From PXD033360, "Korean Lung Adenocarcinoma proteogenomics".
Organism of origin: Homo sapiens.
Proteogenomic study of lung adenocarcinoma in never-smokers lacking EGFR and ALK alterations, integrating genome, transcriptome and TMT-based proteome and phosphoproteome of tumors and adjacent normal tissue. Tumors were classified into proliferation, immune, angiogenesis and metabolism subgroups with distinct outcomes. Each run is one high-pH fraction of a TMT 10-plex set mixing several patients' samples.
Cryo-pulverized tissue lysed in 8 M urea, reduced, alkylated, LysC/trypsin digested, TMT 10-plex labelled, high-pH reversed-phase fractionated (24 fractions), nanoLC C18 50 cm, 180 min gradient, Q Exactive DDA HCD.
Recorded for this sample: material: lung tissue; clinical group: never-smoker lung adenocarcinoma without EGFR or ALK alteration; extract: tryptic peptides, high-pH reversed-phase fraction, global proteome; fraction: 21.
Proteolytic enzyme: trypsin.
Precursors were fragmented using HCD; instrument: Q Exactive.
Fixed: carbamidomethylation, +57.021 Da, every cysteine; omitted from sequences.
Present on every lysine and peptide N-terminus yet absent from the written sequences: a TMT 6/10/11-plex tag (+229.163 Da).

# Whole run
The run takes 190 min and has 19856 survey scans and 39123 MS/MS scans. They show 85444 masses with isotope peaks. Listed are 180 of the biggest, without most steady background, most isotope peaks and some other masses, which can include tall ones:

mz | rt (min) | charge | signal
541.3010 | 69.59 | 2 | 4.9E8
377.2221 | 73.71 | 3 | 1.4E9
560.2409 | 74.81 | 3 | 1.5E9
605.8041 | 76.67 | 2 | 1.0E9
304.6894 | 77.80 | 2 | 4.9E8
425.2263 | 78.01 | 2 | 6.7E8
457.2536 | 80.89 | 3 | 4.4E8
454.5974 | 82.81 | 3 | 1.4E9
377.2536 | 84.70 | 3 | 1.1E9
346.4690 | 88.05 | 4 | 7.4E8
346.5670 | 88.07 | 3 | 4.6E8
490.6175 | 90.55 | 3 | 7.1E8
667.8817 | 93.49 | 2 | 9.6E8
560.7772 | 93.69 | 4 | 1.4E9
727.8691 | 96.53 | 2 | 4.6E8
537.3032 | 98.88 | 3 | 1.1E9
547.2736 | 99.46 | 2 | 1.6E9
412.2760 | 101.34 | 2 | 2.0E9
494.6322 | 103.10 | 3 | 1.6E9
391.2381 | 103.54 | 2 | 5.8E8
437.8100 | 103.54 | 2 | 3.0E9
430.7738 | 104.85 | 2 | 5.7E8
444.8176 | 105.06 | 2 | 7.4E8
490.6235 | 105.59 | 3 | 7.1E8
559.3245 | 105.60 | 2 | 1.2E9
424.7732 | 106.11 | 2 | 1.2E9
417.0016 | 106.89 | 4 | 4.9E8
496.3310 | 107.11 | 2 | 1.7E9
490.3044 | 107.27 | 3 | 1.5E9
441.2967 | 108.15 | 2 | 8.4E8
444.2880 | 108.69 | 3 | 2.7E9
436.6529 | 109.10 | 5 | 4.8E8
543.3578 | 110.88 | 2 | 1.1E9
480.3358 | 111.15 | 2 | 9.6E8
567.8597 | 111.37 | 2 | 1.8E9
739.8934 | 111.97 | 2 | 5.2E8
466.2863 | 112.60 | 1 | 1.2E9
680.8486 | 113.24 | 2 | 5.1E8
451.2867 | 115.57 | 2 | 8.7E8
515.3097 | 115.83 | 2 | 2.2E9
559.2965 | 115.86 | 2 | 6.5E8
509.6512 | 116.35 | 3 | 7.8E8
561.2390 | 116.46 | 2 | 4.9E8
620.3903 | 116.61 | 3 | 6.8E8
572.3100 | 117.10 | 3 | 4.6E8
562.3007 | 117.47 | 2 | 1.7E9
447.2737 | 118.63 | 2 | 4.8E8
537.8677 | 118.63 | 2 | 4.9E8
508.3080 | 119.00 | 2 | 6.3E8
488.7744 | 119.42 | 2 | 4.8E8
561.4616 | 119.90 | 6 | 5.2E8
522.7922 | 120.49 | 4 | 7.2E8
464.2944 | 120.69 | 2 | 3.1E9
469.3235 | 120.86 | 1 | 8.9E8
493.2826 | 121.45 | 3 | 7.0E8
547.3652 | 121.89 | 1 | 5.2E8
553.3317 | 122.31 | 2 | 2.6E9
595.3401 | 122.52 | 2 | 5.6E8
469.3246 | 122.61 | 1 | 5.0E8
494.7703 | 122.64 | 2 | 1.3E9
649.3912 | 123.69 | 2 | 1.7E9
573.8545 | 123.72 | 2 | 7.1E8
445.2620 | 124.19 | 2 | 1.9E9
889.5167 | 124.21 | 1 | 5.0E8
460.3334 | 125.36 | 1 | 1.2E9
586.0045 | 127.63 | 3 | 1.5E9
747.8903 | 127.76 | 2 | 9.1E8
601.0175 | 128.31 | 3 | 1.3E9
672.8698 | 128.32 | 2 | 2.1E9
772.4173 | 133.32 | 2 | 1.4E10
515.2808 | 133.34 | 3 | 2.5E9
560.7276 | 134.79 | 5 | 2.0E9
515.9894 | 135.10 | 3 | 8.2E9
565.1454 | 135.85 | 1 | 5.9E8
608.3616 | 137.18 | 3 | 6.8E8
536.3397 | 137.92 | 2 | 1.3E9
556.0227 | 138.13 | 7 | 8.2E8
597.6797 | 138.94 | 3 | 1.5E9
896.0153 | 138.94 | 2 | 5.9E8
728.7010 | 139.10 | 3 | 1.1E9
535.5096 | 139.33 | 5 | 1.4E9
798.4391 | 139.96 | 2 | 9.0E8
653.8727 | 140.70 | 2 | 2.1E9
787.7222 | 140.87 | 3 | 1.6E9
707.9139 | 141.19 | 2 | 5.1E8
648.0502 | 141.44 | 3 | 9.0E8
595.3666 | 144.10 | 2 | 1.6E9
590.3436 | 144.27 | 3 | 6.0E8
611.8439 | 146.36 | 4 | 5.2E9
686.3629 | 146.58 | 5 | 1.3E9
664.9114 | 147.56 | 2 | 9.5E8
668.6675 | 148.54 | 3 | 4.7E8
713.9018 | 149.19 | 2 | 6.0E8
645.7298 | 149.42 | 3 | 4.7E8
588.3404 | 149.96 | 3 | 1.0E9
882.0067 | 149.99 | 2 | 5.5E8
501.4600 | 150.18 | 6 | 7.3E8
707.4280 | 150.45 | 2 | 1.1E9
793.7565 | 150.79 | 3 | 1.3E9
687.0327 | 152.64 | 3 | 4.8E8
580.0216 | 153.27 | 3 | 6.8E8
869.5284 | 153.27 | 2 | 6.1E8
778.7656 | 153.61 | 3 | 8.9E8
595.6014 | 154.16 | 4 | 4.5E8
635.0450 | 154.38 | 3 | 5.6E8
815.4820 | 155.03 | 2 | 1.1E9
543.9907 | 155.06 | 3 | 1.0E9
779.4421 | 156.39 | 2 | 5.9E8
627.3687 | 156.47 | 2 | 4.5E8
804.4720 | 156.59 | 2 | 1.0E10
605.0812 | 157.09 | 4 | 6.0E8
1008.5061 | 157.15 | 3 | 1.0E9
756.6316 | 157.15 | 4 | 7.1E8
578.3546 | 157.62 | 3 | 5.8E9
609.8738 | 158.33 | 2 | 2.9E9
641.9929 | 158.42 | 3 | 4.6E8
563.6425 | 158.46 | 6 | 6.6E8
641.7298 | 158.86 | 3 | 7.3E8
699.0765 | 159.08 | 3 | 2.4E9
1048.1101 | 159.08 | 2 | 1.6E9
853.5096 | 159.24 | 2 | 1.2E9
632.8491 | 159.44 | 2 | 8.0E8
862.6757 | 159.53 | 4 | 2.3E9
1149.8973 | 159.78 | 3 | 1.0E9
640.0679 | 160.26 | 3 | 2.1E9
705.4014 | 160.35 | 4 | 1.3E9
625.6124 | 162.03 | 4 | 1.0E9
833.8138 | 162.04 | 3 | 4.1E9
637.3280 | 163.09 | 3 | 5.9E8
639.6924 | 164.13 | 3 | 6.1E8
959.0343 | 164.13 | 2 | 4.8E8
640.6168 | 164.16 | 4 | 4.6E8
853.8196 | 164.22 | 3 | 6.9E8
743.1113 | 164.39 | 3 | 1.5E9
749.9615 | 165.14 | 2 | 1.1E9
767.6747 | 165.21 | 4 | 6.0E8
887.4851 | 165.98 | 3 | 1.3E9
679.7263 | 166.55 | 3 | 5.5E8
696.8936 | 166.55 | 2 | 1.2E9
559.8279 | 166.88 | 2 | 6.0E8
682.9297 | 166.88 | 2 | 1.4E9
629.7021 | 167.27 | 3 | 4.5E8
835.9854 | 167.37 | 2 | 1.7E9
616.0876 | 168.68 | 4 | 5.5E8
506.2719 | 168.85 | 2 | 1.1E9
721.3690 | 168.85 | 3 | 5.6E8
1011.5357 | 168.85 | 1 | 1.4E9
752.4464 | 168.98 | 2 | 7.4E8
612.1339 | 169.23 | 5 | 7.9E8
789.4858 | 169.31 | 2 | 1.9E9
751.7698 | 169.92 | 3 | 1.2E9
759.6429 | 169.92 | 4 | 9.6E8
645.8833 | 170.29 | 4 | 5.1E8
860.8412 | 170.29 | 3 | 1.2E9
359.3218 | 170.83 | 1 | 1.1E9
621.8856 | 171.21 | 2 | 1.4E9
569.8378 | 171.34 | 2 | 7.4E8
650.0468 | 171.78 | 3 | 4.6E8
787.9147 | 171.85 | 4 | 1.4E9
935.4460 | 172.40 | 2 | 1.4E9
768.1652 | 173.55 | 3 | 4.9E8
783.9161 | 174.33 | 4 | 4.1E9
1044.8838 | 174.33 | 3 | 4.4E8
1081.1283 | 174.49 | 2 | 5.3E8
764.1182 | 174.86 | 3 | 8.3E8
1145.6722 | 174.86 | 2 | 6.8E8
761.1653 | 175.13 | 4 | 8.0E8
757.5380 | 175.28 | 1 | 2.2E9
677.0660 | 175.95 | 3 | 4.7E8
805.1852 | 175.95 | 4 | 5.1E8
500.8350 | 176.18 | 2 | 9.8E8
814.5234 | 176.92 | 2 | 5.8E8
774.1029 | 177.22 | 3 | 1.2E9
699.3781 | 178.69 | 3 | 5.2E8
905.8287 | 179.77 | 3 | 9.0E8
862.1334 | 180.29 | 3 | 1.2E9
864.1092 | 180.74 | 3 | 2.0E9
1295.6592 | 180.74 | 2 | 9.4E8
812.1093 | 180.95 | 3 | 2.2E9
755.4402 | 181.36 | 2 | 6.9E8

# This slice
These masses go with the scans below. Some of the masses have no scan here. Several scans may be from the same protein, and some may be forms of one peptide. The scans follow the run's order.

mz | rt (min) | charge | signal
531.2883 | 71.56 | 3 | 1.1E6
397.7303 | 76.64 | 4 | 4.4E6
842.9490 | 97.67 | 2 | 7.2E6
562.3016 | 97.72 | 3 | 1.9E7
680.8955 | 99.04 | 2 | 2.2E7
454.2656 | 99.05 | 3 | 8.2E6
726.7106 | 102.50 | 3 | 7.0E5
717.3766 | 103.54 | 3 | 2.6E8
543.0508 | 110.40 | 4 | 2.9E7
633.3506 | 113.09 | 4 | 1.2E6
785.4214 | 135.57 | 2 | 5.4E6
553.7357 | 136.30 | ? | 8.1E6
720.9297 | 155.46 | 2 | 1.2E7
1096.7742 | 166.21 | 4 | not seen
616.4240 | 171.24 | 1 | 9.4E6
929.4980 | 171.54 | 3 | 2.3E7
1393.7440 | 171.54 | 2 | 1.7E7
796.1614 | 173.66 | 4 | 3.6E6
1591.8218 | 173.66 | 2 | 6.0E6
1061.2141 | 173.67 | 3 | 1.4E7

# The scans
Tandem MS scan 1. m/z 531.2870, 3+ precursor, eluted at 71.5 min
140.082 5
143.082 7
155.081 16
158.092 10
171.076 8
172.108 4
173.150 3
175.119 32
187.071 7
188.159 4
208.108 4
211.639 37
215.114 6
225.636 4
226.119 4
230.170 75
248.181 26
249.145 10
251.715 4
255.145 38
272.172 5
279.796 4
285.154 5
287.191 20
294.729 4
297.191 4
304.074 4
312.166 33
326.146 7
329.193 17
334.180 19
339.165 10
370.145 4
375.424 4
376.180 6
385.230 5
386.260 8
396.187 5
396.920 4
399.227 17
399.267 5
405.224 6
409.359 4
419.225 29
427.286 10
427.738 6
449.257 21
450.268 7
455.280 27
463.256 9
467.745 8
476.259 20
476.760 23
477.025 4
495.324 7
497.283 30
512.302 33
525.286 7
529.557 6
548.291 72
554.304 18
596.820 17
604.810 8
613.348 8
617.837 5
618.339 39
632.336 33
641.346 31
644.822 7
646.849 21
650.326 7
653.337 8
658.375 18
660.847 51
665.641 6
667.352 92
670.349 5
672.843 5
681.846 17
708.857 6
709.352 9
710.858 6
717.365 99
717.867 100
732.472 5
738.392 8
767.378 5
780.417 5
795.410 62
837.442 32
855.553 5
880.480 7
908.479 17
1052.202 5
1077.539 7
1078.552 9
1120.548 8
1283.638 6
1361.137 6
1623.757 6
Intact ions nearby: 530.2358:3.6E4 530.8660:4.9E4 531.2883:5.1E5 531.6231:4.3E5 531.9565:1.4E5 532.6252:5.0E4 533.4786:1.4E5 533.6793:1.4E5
Best match: GPAGERGAP[Oxidation]GPAGPR [fairly confident]
Protein: Collagen alpha-1(III) chain (COL3A1, P02461)
Annotated peaks: y7+ = 667.35, intact tag = 230.17, b10++ = 548.29, y9+ = 795.41, b13++ = 660.85, y2-NH3+ = 255.15, b12++ = 632.34, b4+ = 512.30, y3-NH3+ = 312.17, y1+ = 175.12, b7-NH3+ = 837.44, b5+ = 641.35, y5+ = 497.28, b7-NH3++ = 419.23, b3+ = 455.28, y10++ M+1 = 476.76, b1+ = 287.19, y10++ = 476.26, y7++ = 334.18, y6+ = 554.30, b6++ = 399.23, b8-NH3+ = 908.48, b11++ = 596.82, y3+ = 329.19, int GP = 155.08, y1-NH3+ = 158.09, a3+ = 427.29, y5++ = 249.15, int AP[Oxidation]GP = 339.17, b8++ = 463.26, b10-NH3+ = 1078.55, y13++ = 604.81, y10-NH3++ = 467.75, y12-NH3+ = 1120.55, y8+ = 738.39, y14++ = 653.34, a5+ = 613.35, int P[Oxidation]G = 171.08, int P[Oxidation]G-CO = 143.08, y14-NH3++ = 644.82, p-H2O+++ = 525.29, int GE = 187.07, y7-NH3+ = 650.33, b7++ = 427.74, b6-NH3+ = 780.42, y2+ = 272.17, int P[Oxidation]GPAG = 396.19, int PAG = 226.12

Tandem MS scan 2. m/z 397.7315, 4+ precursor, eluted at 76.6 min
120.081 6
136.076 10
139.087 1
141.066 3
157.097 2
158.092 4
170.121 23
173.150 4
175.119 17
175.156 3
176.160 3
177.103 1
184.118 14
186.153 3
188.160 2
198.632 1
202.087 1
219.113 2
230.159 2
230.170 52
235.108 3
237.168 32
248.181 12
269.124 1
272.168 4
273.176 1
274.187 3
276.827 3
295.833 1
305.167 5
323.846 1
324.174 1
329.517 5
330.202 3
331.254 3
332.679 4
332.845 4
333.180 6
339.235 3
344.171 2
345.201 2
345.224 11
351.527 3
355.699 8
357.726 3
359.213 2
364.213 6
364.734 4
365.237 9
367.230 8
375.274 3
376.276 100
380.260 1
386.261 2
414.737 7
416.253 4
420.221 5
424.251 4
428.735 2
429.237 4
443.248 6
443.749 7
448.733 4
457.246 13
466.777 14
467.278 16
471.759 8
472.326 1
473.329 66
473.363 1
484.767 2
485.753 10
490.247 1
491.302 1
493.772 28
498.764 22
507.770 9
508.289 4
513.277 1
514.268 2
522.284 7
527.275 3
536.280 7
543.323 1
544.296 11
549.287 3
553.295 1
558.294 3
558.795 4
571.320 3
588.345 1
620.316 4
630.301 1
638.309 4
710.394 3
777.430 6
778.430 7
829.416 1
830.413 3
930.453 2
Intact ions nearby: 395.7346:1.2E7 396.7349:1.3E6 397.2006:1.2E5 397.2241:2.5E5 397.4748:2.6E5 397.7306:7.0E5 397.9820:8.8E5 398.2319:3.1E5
Best match: HGFREGTTPK [confident]
Protein: Large ribosomal subunit protein eL37 (RPL37, P61927)
Annotated peaks: y1+ = 376.28, y2+ = 473.33, intact tag = 230.17, y2++ = 237.17, b7-H2O++ = 498.76, b1++ = 184.12, b6++ = 457.25, b7++ = 507.77, b4-NH3++ = 355.70, b1+ = 367.23, b4++ = 364.21, F immonium = 120.08, b5-NH3++ = 420.22, b6+++ = 305.17, b2+ = 424.25, b6-NH3++ = 448.73, b8++ M+1 = 558.80, b8-H2O++ = 549.29, b3+ = 571.32, a1+ = 339.24, b4-NH3+ = 710.39, b8++ = 558.29, b5++ = 428.74, a3+ = 543.32

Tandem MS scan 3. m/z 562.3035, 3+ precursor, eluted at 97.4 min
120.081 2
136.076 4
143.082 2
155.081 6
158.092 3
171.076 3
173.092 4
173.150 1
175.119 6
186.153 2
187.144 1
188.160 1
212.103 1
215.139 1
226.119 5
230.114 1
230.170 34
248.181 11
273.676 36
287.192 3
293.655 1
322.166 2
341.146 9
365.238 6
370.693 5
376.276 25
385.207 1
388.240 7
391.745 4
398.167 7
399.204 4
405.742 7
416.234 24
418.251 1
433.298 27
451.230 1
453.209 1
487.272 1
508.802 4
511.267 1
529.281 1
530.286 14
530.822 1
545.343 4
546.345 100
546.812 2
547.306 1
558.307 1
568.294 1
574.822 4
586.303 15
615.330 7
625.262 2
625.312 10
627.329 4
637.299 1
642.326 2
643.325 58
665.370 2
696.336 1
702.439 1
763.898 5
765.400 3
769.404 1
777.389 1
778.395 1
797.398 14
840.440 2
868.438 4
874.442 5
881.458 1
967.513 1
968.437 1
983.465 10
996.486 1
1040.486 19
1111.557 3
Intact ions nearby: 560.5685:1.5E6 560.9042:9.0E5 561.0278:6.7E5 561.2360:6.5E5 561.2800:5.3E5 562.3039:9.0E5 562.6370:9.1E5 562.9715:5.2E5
Best match: GEP[Oxidation]GGPGADGVP[Oxidation]GK [leaning]
Protein: Collagen alpha-1(III) chain (COL3A1, P02461), if the peptide is right
Annotated peaks: y3+ = 546.35, b5+ = 643.33, y3++ = 273.68, intact tag = 230.17, y2+ = 433.30, y1+ = 376.28, b2+ = 416.23, b10+ = 1040.49, b4+ = 586.30, b7+ = 797.40, b5-H2O+ = 625.31, b9+ = 983.47, int PGAD = 341.15, a5+ = 615.33, a2+ = 388.24, int PGADG = 398.17, int GP = 155.08, int PGA = 226.12, b8+ = 868.44, b1+ = 287.19, int P[Oxidation]G = 171.08, a8+ = 840.44, int P[Oxidation]G-CO = 143.08, b4-H2O+ = 568.29, int GGP = 212.10, b3-H2O+ = 511.27, y5+ = 702.44, a4+ = 558.31, b3+ = 529.28, int P[Oxidation]GGPGA = 453.21, a7+ = 769.40

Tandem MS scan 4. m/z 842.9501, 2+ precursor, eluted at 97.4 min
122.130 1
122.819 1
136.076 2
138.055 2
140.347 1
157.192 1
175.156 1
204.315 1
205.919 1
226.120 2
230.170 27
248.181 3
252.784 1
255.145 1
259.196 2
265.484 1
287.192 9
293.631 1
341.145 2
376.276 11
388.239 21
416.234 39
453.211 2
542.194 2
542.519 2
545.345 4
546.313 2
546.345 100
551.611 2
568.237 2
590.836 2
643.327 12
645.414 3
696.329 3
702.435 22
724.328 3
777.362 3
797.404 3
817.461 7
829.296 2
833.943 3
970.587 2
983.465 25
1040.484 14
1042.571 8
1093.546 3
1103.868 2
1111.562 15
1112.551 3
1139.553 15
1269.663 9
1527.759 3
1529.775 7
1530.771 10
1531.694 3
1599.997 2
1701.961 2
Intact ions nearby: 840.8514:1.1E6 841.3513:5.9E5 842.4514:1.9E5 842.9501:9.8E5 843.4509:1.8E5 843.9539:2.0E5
Best match: GEP[Oxidation]GGPGADGVP[Oxidation]GK [leaning]
Protein: Collagen alpha-1(III) chain (COL3A1, P02461), if the peptide is right
Annotated peaks: y3+ = 546.35, b2+ = 416.23, intact tag = 230.17, b9+ = 983.47, y5+ = 702.44, a2+ = 388.24, b11+ = 1139.55, a11+ = 1111.56, b10+ = 1040.48, b5+ = 643.33, y1+ = 376.28, y12+ = 1269.66, b1+ = 287.19, y9+ = 1042.57, y6+ = 817.46, b7+ = 797.40, p-H2O++ = 833.94, y4+ = 645.41, int P[Oxidation]GGPGA = 453.21, int PGA = 226.12, int PGAD = 341.15, a1+ = 259.20

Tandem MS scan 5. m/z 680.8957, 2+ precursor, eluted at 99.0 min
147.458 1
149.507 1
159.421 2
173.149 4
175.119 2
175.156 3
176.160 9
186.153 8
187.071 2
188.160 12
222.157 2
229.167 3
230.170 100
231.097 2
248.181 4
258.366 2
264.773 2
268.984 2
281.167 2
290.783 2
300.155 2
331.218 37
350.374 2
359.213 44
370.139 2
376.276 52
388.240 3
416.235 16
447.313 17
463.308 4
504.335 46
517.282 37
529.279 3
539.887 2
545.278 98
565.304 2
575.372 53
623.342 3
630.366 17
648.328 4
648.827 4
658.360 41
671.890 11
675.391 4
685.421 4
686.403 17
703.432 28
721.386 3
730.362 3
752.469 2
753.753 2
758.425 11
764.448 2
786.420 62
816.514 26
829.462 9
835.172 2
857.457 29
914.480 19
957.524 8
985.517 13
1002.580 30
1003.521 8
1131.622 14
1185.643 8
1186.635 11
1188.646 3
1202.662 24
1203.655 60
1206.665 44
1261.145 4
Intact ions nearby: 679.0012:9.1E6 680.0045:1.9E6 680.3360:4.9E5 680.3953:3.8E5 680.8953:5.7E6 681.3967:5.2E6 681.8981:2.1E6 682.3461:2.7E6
Best match: EGEIQAGAK [confident]
Protein: Cytoplasmic dynein 1 intermediate chain 2 (DYNC1I2, Q13409)
Annotated peaks: intact tag = 230.17, b3+ = 545.28, b5+ = 786.42, y4+ = 575.37, y1+ = 376.28, y3+ = 504.34, b1+ = 359.21, b4+ = 658.36, a3+ = 517.28, a1+ = 331.22, y8+ = 1002.58, b6+ = 857.46, y5+ = 703.43, y6+ = 816.51, b7+ = 914.48, y5-NH3+ = 686.40, a4+ = 630.37, y2+ = 447.31, b2+ = 416.24, b8+ = 985.52, a5+ = 758.43, p-H2O++ = 671.89, a6+ = 829.46, a8+ = 957.52, a2+ = 388.24, int GEI = 300.16, int GE = 187.07

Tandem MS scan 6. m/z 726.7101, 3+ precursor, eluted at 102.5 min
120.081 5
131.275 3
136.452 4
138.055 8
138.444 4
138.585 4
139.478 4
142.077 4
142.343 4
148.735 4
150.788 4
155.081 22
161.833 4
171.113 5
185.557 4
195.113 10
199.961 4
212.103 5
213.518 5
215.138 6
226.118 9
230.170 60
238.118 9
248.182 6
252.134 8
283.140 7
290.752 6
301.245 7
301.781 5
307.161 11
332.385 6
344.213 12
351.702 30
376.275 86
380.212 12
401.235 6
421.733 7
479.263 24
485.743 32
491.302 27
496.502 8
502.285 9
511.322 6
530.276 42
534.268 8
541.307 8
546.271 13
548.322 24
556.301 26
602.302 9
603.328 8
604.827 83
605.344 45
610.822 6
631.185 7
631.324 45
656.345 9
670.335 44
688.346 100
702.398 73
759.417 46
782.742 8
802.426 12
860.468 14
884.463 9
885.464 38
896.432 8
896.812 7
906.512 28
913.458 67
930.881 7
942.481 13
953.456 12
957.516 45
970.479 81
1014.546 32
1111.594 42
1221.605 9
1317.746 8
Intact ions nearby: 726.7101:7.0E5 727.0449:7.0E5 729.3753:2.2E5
Best match: NGETGPQGPPGPTGPGGDK [confident]
Protein: Collagen alpha-1(III) chain (COL3A1, P02461)
Annotated peaks: b5+ = 688.35, y1+ = 376.28, y11++ = 604.83, b8+ = 970.48, y5+ = 702.40, b7+ = 913.46, intact tag = 230.17, y6+ = 759.42, b4+ = 631.32, y4+ = 605.34, y8+ = 957.52, b5-H2O+ = 670.34, y10+ = 1111.59, b3+ = 530.28, a7+ = 885.46, y9+ = 1014.55, y5++ = 351.70, y2+ = 491.30, y10++ = 556.30, y8++ = 479.26, y3+ = 548.32, int GP = 155.08, y7+ = 860.47, a8+ = 942.48, b1+ = 344.21, y6++ = 380.21, b8-NH3+ = 953.46, int PP = 195.11, a3+ = 502.29, int PQ = 226.12, b11+ = 1221.61, int GPP = 252.13, a4+ = 603.33, int PQGPPG = 534.27, b7-NH3+ = 896.43, int GPQ = 283.14, y7-H2O++ = 421.73, b2+ = 401.24, int GPG = 212.10

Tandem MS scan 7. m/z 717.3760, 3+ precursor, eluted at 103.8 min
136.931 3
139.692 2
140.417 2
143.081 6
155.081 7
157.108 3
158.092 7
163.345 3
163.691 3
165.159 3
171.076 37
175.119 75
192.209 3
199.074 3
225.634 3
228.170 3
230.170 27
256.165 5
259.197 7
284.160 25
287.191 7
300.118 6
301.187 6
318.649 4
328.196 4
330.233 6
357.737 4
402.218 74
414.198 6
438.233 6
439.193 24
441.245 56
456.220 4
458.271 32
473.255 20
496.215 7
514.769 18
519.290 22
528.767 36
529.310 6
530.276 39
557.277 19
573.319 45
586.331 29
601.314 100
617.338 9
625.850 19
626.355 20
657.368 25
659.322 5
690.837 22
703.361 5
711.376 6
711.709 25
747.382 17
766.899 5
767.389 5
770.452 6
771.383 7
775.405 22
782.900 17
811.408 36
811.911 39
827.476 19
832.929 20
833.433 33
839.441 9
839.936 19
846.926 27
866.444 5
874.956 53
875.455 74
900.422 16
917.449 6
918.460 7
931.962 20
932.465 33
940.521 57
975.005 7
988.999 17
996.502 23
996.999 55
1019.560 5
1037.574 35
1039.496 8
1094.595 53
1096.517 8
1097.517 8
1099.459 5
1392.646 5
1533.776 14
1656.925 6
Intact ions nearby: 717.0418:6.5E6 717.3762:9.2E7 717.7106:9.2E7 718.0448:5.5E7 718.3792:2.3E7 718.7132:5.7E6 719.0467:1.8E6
Best match: GDAGAP[Oxidation]GERGPP[Oxidation]GLAGAP[Oxidation]GLR [leaning]
Protein: Collagen alpha-1(III) chain (COL3A1, P02461), if the peptide is right
Annotated peaks: b5+ = 601.31, y1+ = 175.12, y19++ M+1 = 875.46, b2+ = 402.22, y10+ = 940.52, y4-NH3+ = 441.25, y12+ = 1094.60, y19++ = 874.96, a5+ = 573.32, b16++ M+1 = 811.91, b4+ = 530.28, int P[Oxidation]G = 171.08, b9++ = 528.77, b16++ = 811.41, y11+ = 1037.57, y20++ = 932.47, y4+ = 458.27, y6+ = 586.33, b17++ = 846.93, intact tag = 230.17, y7+ = 657.37, int P[Oxidation]GL = 284.16, y11++ = 519.29, y16++ = 775.41, b13++ = 690.84, b3+ = 473.26, y13++ M+1 = 626.36, b19++ = 931.96, y9+ = 827.48, y13++ = 625.85, b10++ = 557.28, b15++ = 782.90, b14++ = 747.38, b8+ = 900.42, y13-NH3++ = 617.34, y18++ = 839.44, b10-NH3+ M+1 = 1097.52, b10-NH3+ = 1096.52, b9-NH3+ = 1039.50, b7+ = 771.38, a1+ = 259.20, int GP = 155.08, y1-NH3+ = 158.09, b1+ = 287.19, y8+ = 770.45, y5+ = 529.31, int P[Oxidation]GE = 300.12, p-H2O+++ = 711.38, int P[Oxidation]G-CO = 143.08, y16-NH3++ = 766.90, y19-NH3++ = 866.44, y3-NH3+ = 328.20, int P[Oxidation]GER = 456.22, y1-H2O+ = 157.11

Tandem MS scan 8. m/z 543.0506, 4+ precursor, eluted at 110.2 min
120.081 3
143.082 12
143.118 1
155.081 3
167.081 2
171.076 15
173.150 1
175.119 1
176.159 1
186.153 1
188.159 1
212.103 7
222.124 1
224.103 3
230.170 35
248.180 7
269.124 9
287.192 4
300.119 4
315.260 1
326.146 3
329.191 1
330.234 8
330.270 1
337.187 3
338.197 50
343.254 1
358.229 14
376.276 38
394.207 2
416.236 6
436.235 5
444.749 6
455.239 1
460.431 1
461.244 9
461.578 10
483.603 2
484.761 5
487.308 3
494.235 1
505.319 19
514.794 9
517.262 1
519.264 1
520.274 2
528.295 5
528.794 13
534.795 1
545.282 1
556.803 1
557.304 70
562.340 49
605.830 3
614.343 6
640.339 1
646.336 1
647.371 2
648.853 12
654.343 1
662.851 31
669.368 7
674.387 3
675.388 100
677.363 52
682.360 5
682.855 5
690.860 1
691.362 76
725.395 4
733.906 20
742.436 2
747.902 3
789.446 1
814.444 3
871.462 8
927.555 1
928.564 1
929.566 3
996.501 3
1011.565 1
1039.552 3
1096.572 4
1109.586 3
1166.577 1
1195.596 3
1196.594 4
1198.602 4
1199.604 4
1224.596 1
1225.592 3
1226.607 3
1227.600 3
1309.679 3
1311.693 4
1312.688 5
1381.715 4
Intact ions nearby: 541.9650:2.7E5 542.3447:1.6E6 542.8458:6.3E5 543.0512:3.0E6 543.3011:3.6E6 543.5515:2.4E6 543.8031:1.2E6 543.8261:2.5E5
Best match: GAP[Oxidation]GFRGPAGPNGIP[Oxidation]GEK [leaning]
Protein: Collagen alpha-1(III) chain (COL3A1, P02461), if the peptide is right
Annotated peaks: y4+ = 675.39, b13++ = 691.36, b10++ = 557.30, y4++ = 338.20, y3+ = 562.34, y1+ = 376.28, intact tag = 230.17, b12++ = 662.85, y2+ = 505.32, int P[Oxidation]G = 171.08, b2+ = 358.23, b9++ = 528.79, int P[Oxidation]G-CO = 143.08, int GPN = 269.12, a2+ = 330.23, b7-NH3+ = 871.46, int PN = 212.10, b7++ = 444.75, b6++ = 416.24, b7-NH3++ = 436.24, b4+ = 528.30, b8-NH3++ = 484.76, b13-NH3++ = 682.86, b13-H2O++ = 682.36, b10-NH3+ = 1096.57, b1+ = 287.19, b13+ = 1381.72, int P[Oxidation]GE = 300.12, b9-NH3+ = 1039.55, int GPNG = 326.15, b11++ = 605.83, y2-H2O+ = 487.31, int GP = 155.08, b6-NH3+ = 814.44, F immonium = 120.08, b14++ = 747.90, b12-NH3++ = 654.34, y4-H2O++ = 329.19, int PAGPNG = 494.24

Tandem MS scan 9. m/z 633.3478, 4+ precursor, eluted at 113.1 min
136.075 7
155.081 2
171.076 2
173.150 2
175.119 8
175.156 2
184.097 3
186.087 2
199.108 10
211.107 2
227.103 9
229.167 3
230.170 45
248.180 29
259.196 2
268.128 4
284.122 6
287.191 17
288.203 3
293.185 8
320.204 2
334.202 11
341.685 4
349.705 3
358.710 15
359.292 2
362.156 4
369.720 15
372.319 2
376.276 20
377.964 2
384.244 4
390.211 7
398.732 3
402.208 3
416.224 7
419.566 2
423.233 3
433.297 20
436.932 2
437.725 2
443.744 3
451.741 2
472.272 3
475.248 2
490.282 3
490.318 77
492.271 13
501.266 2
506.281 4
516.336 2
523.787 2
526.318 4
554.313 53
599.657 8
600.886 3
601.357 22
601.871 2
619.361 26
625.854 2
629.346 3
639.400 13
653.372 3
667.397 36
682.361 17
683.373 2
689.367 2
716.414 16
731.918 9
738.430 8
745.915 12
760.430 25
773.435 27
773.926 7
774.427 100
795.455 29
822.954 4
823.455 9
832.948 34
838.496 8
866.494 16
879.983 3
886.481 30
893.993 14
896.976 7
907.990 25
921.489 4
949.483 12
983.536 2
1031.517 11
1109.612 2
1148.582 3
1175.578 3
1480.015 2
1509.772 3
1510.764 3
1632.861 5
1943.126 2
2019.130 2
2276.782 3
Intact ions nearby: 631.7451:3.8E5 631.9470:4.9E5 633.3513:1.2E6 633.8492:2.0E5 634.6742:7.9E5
Best match: GPP[Oxidation]GLAGAP[Oxidation]GLRGGAGPP[Oxidation]GPEGGK [leaning]
Protein: Collagen alpha-1(III) chain (COL3A1, P02461), if the peptide is right
Annotated peaks: b16++ = 774.43, y3+ = 490.32, b4+ = 554.31, intact tag = 230.17, b5+ = 667.40, y16++ = 832.95, y7+ = 886.48, b7+ = 795.46, y6+ = 773.44, y4+ = 619.36, b19++ = 907.99, y1+ = 376.28, y2+ = 433.30, b1+ = 287.19, y13-H2O++ = 682.36, b8+ = 866.49, y5+ = 716.41, y5++ = 358.71, y8++ = 492.27, a5+ = 639.40, b15++ = 745.92, int PE-CO = 199.11, int PE = 227.10, b6+ = 738.43, a8+ = 838.50, y18++ = 896.98, int GPE = 284.12, b17++ = 822.95, b2+ = 384.24, int PP[Oxidation]G = 268.13, a4+ = 526.32, y7++ = 443.74, y5-H2O++ = 349.71, b12++ = 653.37, y8+ = 983.54, int P[Oxidation]G = 171.08, int GP = 155.08, int GGA = 186.09, int PP[Oxidation] = 211.11, a1+ = 259.20

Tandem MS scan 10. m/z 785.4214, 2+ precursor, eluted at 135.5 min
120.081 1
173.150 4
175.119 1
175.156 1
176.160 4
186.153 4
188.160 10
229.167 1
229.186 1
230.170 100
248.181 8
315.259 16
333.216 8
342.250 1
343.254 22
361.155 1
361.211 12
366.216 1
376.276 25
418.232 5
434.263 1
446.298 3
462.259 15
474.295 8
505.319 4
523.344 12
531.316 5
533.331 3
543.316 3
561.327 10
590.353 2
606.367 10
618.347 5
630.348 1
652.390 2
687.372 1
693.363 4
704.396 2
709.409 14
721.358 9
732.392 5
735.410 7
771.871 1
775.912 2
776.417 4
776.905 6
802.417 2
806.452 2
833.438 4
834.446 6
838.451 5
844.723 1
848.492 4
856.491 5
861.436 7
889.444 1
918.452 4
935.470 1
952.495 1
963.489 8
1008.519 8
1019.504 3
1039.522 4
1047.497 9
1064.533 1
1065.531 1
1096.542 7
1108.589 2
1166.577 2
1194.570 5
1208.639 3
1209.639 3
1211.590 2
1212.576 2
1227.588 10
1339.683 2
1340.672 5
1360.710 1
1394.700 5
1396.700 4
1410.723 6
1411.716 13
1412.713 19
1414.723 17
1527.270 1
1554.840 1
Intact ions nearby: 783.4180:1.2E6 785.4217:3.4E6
Best match: LMGSNEGEFK [confident]
Protein: Collagen alpha-1(III) chain (COL3A1, P02461)
Annotated peaks: intact tag = 230.17, y1+ = 376.28, b1+ = 343.25, a1+ = 315.26, y4+ = 709.41, y2+ = 523.34, y9+ = 1227.59, b8+ = 1047.50, b2+ = 474.30, y8+ = 1096.54, b6+ = 861.44, p-NH3++ = 776.91, b5+ = 732.39, b3+ = 531.32, b4+ = 618.35, b9+ = 1194.57, y5+ = 838.45, p-H2O++ = 776.42, b7+ = 918.45, a6+ = 833.44, y7+ = 1039.52, a8+ = 1019.50, a2+ = 446.30, a5+ = 704.40, a9+ = 1166.58, a4+ = 590.35, y3+ = 652.39, F immonium = 120.08, y6+ = 952.50, y6-NH3+ = 935.47

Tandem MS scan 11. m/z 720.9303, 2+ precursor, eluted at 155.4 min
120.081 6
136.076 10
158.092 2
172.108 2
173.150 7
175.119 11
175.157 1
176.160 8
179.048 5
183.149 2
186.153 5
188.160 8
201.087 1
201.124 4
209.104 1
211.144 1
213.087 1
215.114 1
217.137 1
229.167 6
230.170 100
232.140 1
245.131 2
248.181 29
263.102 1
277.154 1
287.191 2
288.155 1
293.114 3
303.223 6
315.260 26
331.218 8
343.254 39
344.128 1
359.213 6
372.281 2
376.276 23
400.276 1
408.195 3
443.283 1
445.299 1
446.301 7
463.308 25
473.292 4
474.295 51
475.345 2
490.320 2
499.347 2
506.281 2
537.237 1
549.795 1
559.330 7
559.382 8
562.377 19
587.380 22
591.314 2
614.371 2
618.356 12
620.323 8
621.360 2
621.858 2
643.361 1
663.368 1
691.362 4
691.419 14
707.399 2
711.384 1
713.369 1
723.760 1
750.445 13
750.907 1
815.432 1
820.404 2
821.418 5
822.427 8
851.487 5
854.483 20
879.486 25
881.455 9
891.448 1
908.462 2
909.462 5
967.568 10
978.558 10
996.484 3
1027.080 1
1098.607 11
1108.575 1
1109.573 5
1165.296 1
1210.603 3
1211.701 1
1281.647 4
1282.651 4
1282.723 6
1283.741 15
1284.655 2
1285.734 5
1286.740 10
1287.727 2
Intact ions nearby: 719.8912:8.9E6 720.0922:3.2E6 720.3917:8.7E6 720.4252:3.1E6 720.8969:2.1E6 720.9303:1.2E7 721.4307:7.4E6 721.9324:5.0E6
Best match: LMIYEVSK [confident]
Protein: Immunoglobulin lambda variable 2-8 (IGLV2-8, P01709)
Annotated peaks: intact tag = 230.17, b2+ = 474.30, b1+ = 343.25, a1+ = 315.26, y2+ = 463.31, b5+ = 879.49, y1+ = 376.28, b3+ = 587.38, y5+ = 854.48, y3+ = 562.38, y4+ = 691.42, b4+ = 750.45, y7+ = 1098.61, y6+ = 967.57, Y immonium = 136.08, b6+ = 978.56, a3+ = 559.38, a2+ = 446.30, a5+ = 851.49, int YE = 293.11, int MIY = 408.20, int MI = 245.13, int MI-CO = 217.14, int MIYE = 537.24, int IY = 277.15, y2-H2O+ = 445.30

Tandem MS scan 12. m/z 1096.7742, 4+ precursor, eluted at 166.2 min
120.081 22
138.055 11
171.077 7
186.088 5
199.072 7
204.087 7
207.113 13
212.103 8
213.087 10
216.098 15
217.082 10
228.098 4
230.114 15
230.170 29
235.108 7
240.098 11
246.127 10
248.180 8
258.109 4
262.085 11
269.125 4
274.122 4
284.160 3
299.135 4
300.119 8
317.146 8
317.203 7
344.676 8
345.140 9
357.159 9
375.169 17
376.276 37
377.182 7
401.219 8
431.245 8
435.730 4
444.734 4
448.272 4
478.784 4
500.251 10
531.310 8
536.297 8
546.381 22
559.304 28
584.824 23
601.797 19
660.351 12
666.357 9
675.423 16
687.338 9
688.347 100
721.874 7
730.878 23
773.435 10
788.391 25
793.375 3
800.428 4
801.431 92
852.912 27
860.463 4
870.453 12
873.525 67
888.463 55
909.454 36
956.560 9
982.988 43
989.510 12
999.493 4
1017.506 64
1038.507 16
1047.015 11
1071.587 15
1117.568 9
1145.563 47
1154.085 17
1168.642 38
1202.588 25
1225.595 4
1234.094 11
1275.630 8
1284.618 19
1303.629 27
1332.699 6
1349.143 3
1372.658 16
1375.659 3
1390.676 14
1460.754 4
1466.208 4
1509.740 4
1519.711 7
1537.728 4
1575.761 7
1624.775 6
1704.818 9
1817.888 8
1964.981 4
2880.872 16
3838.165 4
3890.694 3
Best match: SNQELSEQGTSFSQTCLTQFLEDEYPDM[Oxidation]PTEGIK [fairly confident]
Protein: Large ribosomal subunit protein mL44 (MRPL44, Q9H9J2)
Annotated peaks: b4+ = 688.35, b5+ = 801.43, y6+ = 873.53, b7+ = 1017.51, b6+ = 888.46, b8+ = 1145.56, y9-CH4SO+ = 1168.64, y1+ = 376.28, intact tag = 230.17, b3+ = 559.30, b10+ = 1303.63, b9+ = 1202.59, y3+ = 546.38, F immonium = 120.08, int TCL = 375.17, y4+ = 675.42, b11-H2O+ = 1372.66, int SQ = 216.10, int QT = 230.11, y8-CH4SO+ = 1071.59, b11+ = 1390.68, int SF-CO = 207.11, a7+ = 989.51, a4+ = 660.35, b6-H2O+ = 870.45, int TC = 262.09, int QE-H2O = 240.10, int PD = 213.09, int CL-CO = 246.13, int SE = 217.08, a5+ = 773.44, y13-CH4SO+ = 1704.82, y7-CH4SO+ = 956.56, y8-H2O+ = 1117.57, int TCL-H2O = 357.16, int SEQ = 345.14, b2+ = 431.25, a10+ = 1275.63, a3+ = 531.31, int QT-H2O = 212.10, int SQT = 317.15, int SF = 235.11, int TQF = 377.18, b12-H2O+ = 1519.71, int SE-H2O = 199.07, b1+ = 317.20, b13+ = 1624.78, int QG = 186.09, int CL = 274.12, b7-H2O+ = 999.49, y11-CH4SO+ = 1460.75, b12+ = 1537.73, y15-CH4SO+ = 1964.98, a6+ = 860.46, a12+ = 1509.74, int QE = 258.11, int SQT-H2O = 299.14

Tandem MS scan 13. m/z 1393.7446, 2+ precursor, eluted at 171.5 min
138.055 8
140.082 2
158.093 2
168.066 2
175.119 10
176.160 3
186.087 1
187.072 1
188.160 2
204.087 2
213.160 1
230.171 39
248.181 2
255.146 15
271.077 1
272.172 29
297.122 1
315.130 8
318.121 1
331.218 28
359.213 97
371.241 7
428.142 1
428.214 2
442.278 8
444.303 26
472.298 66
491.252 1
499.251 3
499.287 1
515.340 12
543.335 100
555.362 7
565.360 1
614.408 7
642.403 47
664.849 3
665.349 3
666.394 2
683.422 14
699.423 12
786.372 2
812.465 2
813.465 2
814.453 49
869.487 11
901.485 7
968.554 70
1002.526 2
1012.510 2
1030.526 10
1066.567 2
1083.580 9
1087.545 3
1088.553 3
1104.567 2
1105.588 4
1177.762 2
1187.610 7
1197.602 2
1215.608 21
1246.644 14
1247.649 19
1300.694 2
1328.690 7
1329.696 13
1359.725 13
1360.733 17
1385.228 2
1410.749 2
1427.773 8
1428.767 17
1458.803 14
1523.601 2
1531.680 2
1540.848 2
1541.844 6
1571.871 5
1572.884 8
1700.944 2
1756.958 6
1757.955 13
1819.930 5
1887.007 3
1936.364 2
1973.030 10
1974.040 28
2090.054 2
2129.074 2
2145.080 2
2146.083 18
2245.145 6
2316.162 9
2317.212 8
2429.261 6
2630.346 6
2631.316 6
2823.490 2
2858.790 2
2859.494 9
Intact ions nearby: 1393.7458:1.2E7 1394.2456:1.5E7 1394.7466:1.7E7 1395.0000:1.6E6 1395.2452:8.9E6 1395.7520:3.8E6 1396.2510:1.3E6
Best match: EIAVGDSEGQIVIYDVGEQIAVPR [confident]
Protein: Cytoplasmic dynein 1 intermediate chain 2 (DYNC1I2, Q13409)
Annotated peaks: b3+ = 543.34, b1+ = 359.21, y9+ = 968.55, b2+ = 472.30, b6+ = 814.45, b4+ = 642.40, intact tag = 230.17, y2+ = 272.17, a1+ = 331.22, a2+ = 444.30, b10+ = 1215.61, y11+ M+1 = 1247.65, y12+ M+1 = 1360.73, y2-NH3+ = 255.15, y11+ = 1246.64, y6+ = 683.42, y13+ = 1458.80, y12+ = 1359.73, a3+ = 515.34, b5+ = 699.42, y8+ = 869.49, b8+ = 1030.53, y1+ = 175.12, y18+ = 1973.03, y10+ = 1083.58, y4+ = 442.28, b12+ = 1427.77, y14+ M+1 = 1572.88, int EGQ = 315.13, y3+ = 371.24, a4+ = 614.41, b7+ = 901.49, b11+ = 1328.69, y5+ = 555.36, a10+ = 1187.61, y16+ = 1756.96, y14+ = 1571.87, b9+ M+1 = 1088.55, b9+ = 1087.55, p-NH3++ = 1385.23, y20+ = 2145.08, b13+ = 1540.85, b8-H2O+ = 1012.51, a11+ = 1300.69, y7+ = 812.47, a8+ = 1002.53, y1-NH3+ = 158.09, b10-H2O+ = 1197.60, y6-NH3+ = 666.39, int EGQI = 428.21, int GQ = 186.09, int EG = 187.07, int EGQ-H2O = 297.12, int IV = 213.16, int VIYD = 491.25

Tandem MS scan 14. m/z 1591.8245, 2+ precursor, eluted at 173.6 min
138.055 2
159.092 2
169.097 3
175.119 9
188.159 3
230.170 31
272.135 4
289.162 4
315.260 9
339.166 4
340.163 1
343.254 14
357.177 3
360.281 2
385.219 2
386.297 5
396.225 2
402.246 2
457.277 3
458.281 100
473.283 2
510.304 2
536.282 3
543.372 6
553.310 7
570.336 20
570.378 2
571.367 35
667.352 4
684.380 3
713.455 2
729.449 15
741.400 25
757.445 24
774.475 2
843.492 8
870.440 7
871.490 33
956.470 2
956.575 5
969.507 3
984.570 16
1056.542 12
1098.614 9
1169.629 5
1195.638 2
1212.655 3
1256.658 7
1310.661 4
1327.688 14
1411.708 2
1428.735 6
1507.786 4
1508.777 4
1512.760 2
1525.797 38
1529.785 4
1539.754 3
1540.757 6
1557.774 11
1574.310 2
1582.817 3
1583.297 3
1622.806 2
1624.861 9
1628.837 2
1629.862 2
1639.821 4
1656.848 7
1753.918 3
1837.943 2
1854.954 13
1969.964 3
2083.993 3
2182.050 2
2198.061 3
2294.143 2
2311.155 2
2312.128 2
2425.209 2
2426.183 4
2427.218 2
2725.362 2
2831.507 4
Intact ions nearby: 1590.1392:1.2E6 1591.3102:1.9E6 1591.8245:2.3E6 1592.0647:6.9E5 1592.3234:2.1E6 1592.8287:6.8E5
Best match: LDLWNLNNDTEVPTASISVEGNPALNR via the M+1 peak [confident]
Protein: Cytoplasmic dynein 1 intermediate chain 2 (DYNC1I2, Q13409)
Annotated peaks: b2+ = 458.28, y15+ = 1525.80, b3+ = 571.37, b5+ = 871.49, intact tag = 230.17, y7+ = 741.40, b4+ = 757.45, y5+ = 570.34, b6+ = 984.57, a4+ = 729.45, b9+ = 1327.69, b1+ = 343.25, b14+ = 1854.95, y10+ = 1056.54, b11+ = 1557.77, a1+ = 315.26, y1+ = 175.12, b7+ = 1098.61, y16+ = 1624.86, a5+ = 843.49, y12+ = 1256.66, b12+ = 1656.85, y5-NH3+ = 553.31, y8+ = 870.44, b11-NH3+ = 1540.76, b10+ = 1428.74, a3+ = 543.37, y11+ = 1169.63, a6+ = 956.58, y15-NH3+ = 1508.78, y2-NH3+ = 272.14, y15-H2O+ = 1507.79, b9-NH3+ = 1310.66, y6-NH3+ = 667.35, y2+ = 289.16, a11+ = 1529.79, b12-NH3+ = 1639.82, int PA = 169.10, p-NH3++ = 1582.82, b8+ = 1212.66, y21+ = 2198.06, b11-H2O+ = 1539.75, y9+ = 969.51, int PTAS = 357.18, y6+ = 684.38, y3+ = 402.25, int NPAL = 396.23, y22+ = 2311.16, y3-NH3+ = 385.22, b10-NH3+ = 1411.71, b8-NH3+ = 1195.64, y4+ = 473.28, y23+ = 2425.21, W immonium = 159.09, int GNPA = 340.16

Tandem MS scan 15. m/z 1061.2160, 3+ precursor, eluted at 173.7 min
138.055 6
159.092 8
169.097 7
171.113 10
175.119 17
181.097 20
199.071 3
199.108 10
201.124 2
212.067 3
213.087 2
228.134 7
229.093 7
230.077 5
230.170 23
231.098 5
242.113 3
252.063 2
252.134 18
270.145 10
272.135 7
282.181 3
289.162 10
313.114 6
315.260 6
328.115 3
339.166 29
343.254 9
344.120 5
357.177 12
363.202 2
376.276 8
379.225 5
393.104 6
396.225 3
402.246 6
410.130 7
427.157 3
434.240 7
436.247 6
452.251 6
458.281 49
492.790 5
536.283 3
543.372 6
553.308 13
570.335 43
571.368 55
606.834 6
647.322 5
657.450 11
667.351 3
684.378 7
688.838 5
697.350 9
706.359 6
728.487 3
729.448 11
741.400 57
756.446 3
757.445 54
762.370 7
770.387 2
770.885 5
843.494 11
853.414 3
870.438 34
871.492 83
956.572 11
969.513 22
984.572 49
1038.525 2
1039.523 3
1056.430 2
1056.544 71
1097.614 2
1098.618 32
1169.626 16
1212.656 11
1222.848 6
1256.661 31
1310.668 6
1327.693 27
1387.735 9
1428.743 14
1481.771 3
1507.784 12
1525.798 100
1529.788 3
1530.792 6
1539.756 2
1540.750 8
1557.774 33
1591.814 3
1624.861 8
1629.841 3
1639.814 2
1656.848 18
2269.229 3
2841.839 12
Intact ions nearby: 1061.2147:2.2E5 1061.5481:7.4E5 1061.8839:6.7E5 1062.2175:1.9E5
Best match: LDLWNLNNDTEVPTASISVEGNPALNR [confident]
Protein: Cytoplasmic dynein 1 intermediate chain 2 (DYNC1I2, Q13409)
Annotated peaks: y15+ = 1525.80, b5+ = 871.49, y10+ = 1056.54, y7+ = 741.40, b3+ = 571.37, b4+ = 757.45, b6+ = 984.57, b2+ = 458.28, y5+ = 570.34, y8+ = 870.44, b11+ = 1557.77, b7+ = 1098.62, y12+ = 1256.66, b9+ = 1327.69, intact tag = 230.17, y9+ = 969.51, int PT-H2O = 181.10, b12+ = 1656.85, int PTA-H2O = 252.13, y1+ = 175.12, y11+ = 1169.63, b10+ = 1428.74, y5-NH3+ = 553.31, int PTAS = 357.18, y15-H2O+ = 1507.78, b8+ = 1212.66, a5+ = 843.49, a6+ = 956.57, a4+ = 729.45, int PT-CO = 171.11, int PTA = 270.15, y2+ = 289.16, int PT = 199.11, b1+ = 343.25, W immonium = 159.09, b11-NH3+ = 1540.75, y16+ = 1624.86, int NN = 229.09, y6+ = 684.38, int NL = 228.13, y2-NH3+ = 272.14, int PA = 169.10, a1+ = 315.26, y14-NH3++ = 706.36, y3+ = 402.25, b9-NH3+ = 1310.67, a3+ = 543.37, int TE = 231.10, int ND = 230.08, int NND = 344.12, a11+ = 1529.79, y8-NH3+ = 853.41, y6-NH3+ = 667.35, y10-NH3+ = 1039.52, int NPAL = 396.23, int PAL = 282.18, int SI = 201.12, b12-NH3+ = 1639.81, y10-H2O+ = 1038.53, b11-H2O+ = 1539.76, int TE-H2O = 213.09

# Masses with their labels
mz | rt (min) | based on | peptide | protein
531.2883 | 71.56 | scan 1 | GPAGERGAP[Oxidation]GPAGPR | COL3A1
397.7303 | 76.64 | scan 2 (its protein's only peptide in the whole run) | HGFREGTTPK | RPL37 (rests on one peptide)
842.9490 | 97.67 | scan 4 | GEP[Oxidation]GGPGADGVP[Oxidation]GK (uncertain) | COL3A1, if the peptide is right
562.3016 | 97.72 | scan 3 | GEP[Oxidation]GGPGADGVP[Oxidation]GK (uncertain) | COL3A1, if the peptide is right
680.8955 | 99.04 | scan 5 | EGEIQAGAK | DYNC1I2
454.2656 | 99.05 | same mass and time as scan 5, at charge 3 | EGEIQAGAK | DYNC1I2
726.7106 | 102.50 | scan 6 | NGETGPQGPPGPTGPGGDK | COL3A1
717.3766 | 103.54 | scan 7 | GDAGAP[Oxidation]GERGPP[Oxidation]GLAGAP[Oxidation]GLR (uncertain) | COL3A1, if the peptide is right
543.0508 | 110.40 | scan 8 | GAP[Oxidation]GFRGPAGPNGIP[Oxidation]GEK (uncertain) | COL3A1, if the peptide is right
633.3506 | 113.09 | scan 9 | GPP[Oxidation]GLAGAP[Oxidation]GLRGGAGPP[Oxidation]GPEGGK (uncertain) | COL3A1, if the peptide is right
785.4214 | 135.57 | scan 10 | LMGSNEGEFK | COL3A1
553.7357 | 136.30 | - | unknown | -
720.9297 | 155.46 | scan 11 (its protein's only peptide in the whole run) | LMIYEVSK | IGLV2-8 (rests on one peptide)
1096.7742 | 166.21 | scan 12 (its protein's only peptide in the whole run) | SNQELSEQGTSFSQTCLTQFLEDEYPDM[Oxidation]PTEGIK | MRPL44 (rests on one peptide)
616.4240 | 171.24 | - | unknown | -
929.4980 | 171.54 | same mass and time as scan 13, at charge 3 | EIAVGDSEGQIVIYDVGEQIAVPR | DYNC1I2
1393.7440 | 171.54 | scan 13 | EIAVGDSEGQIVIYDVGEQIAVPR | DYNC1I2
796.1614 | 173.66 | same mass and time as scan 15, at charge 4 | LDLWNLNNDTEVPTASISVEGNPALNR | DYNC1I2
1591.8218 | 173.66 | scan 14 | LDLWNLNNDTEVPTASISVEGNPALNR via the M+1 peak | DYNC1I2
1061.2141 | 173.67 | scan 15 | LDLWNLNNDTEVPTASISVEGNPALNR | DYNC1I2

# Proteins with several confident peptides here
- Scans 1, 6 and 10: 3 peptides of Collagen alpha-1(III) chain (COL3A1, P02461). These scans cover residues 504-518, 611-629 and 1392-1401 of its 1466 residues. Scans 3, 4, 7, 8 and 9 may belong here too.
- Scans 5, 13, 14 and 15: 3 peptides of Cytoplasmic dynein 1 intermediate chain 2 (DYNC1I2, Q13409). These scans cover residues 256-264, 549-575 and 584-607 of its 638 residues.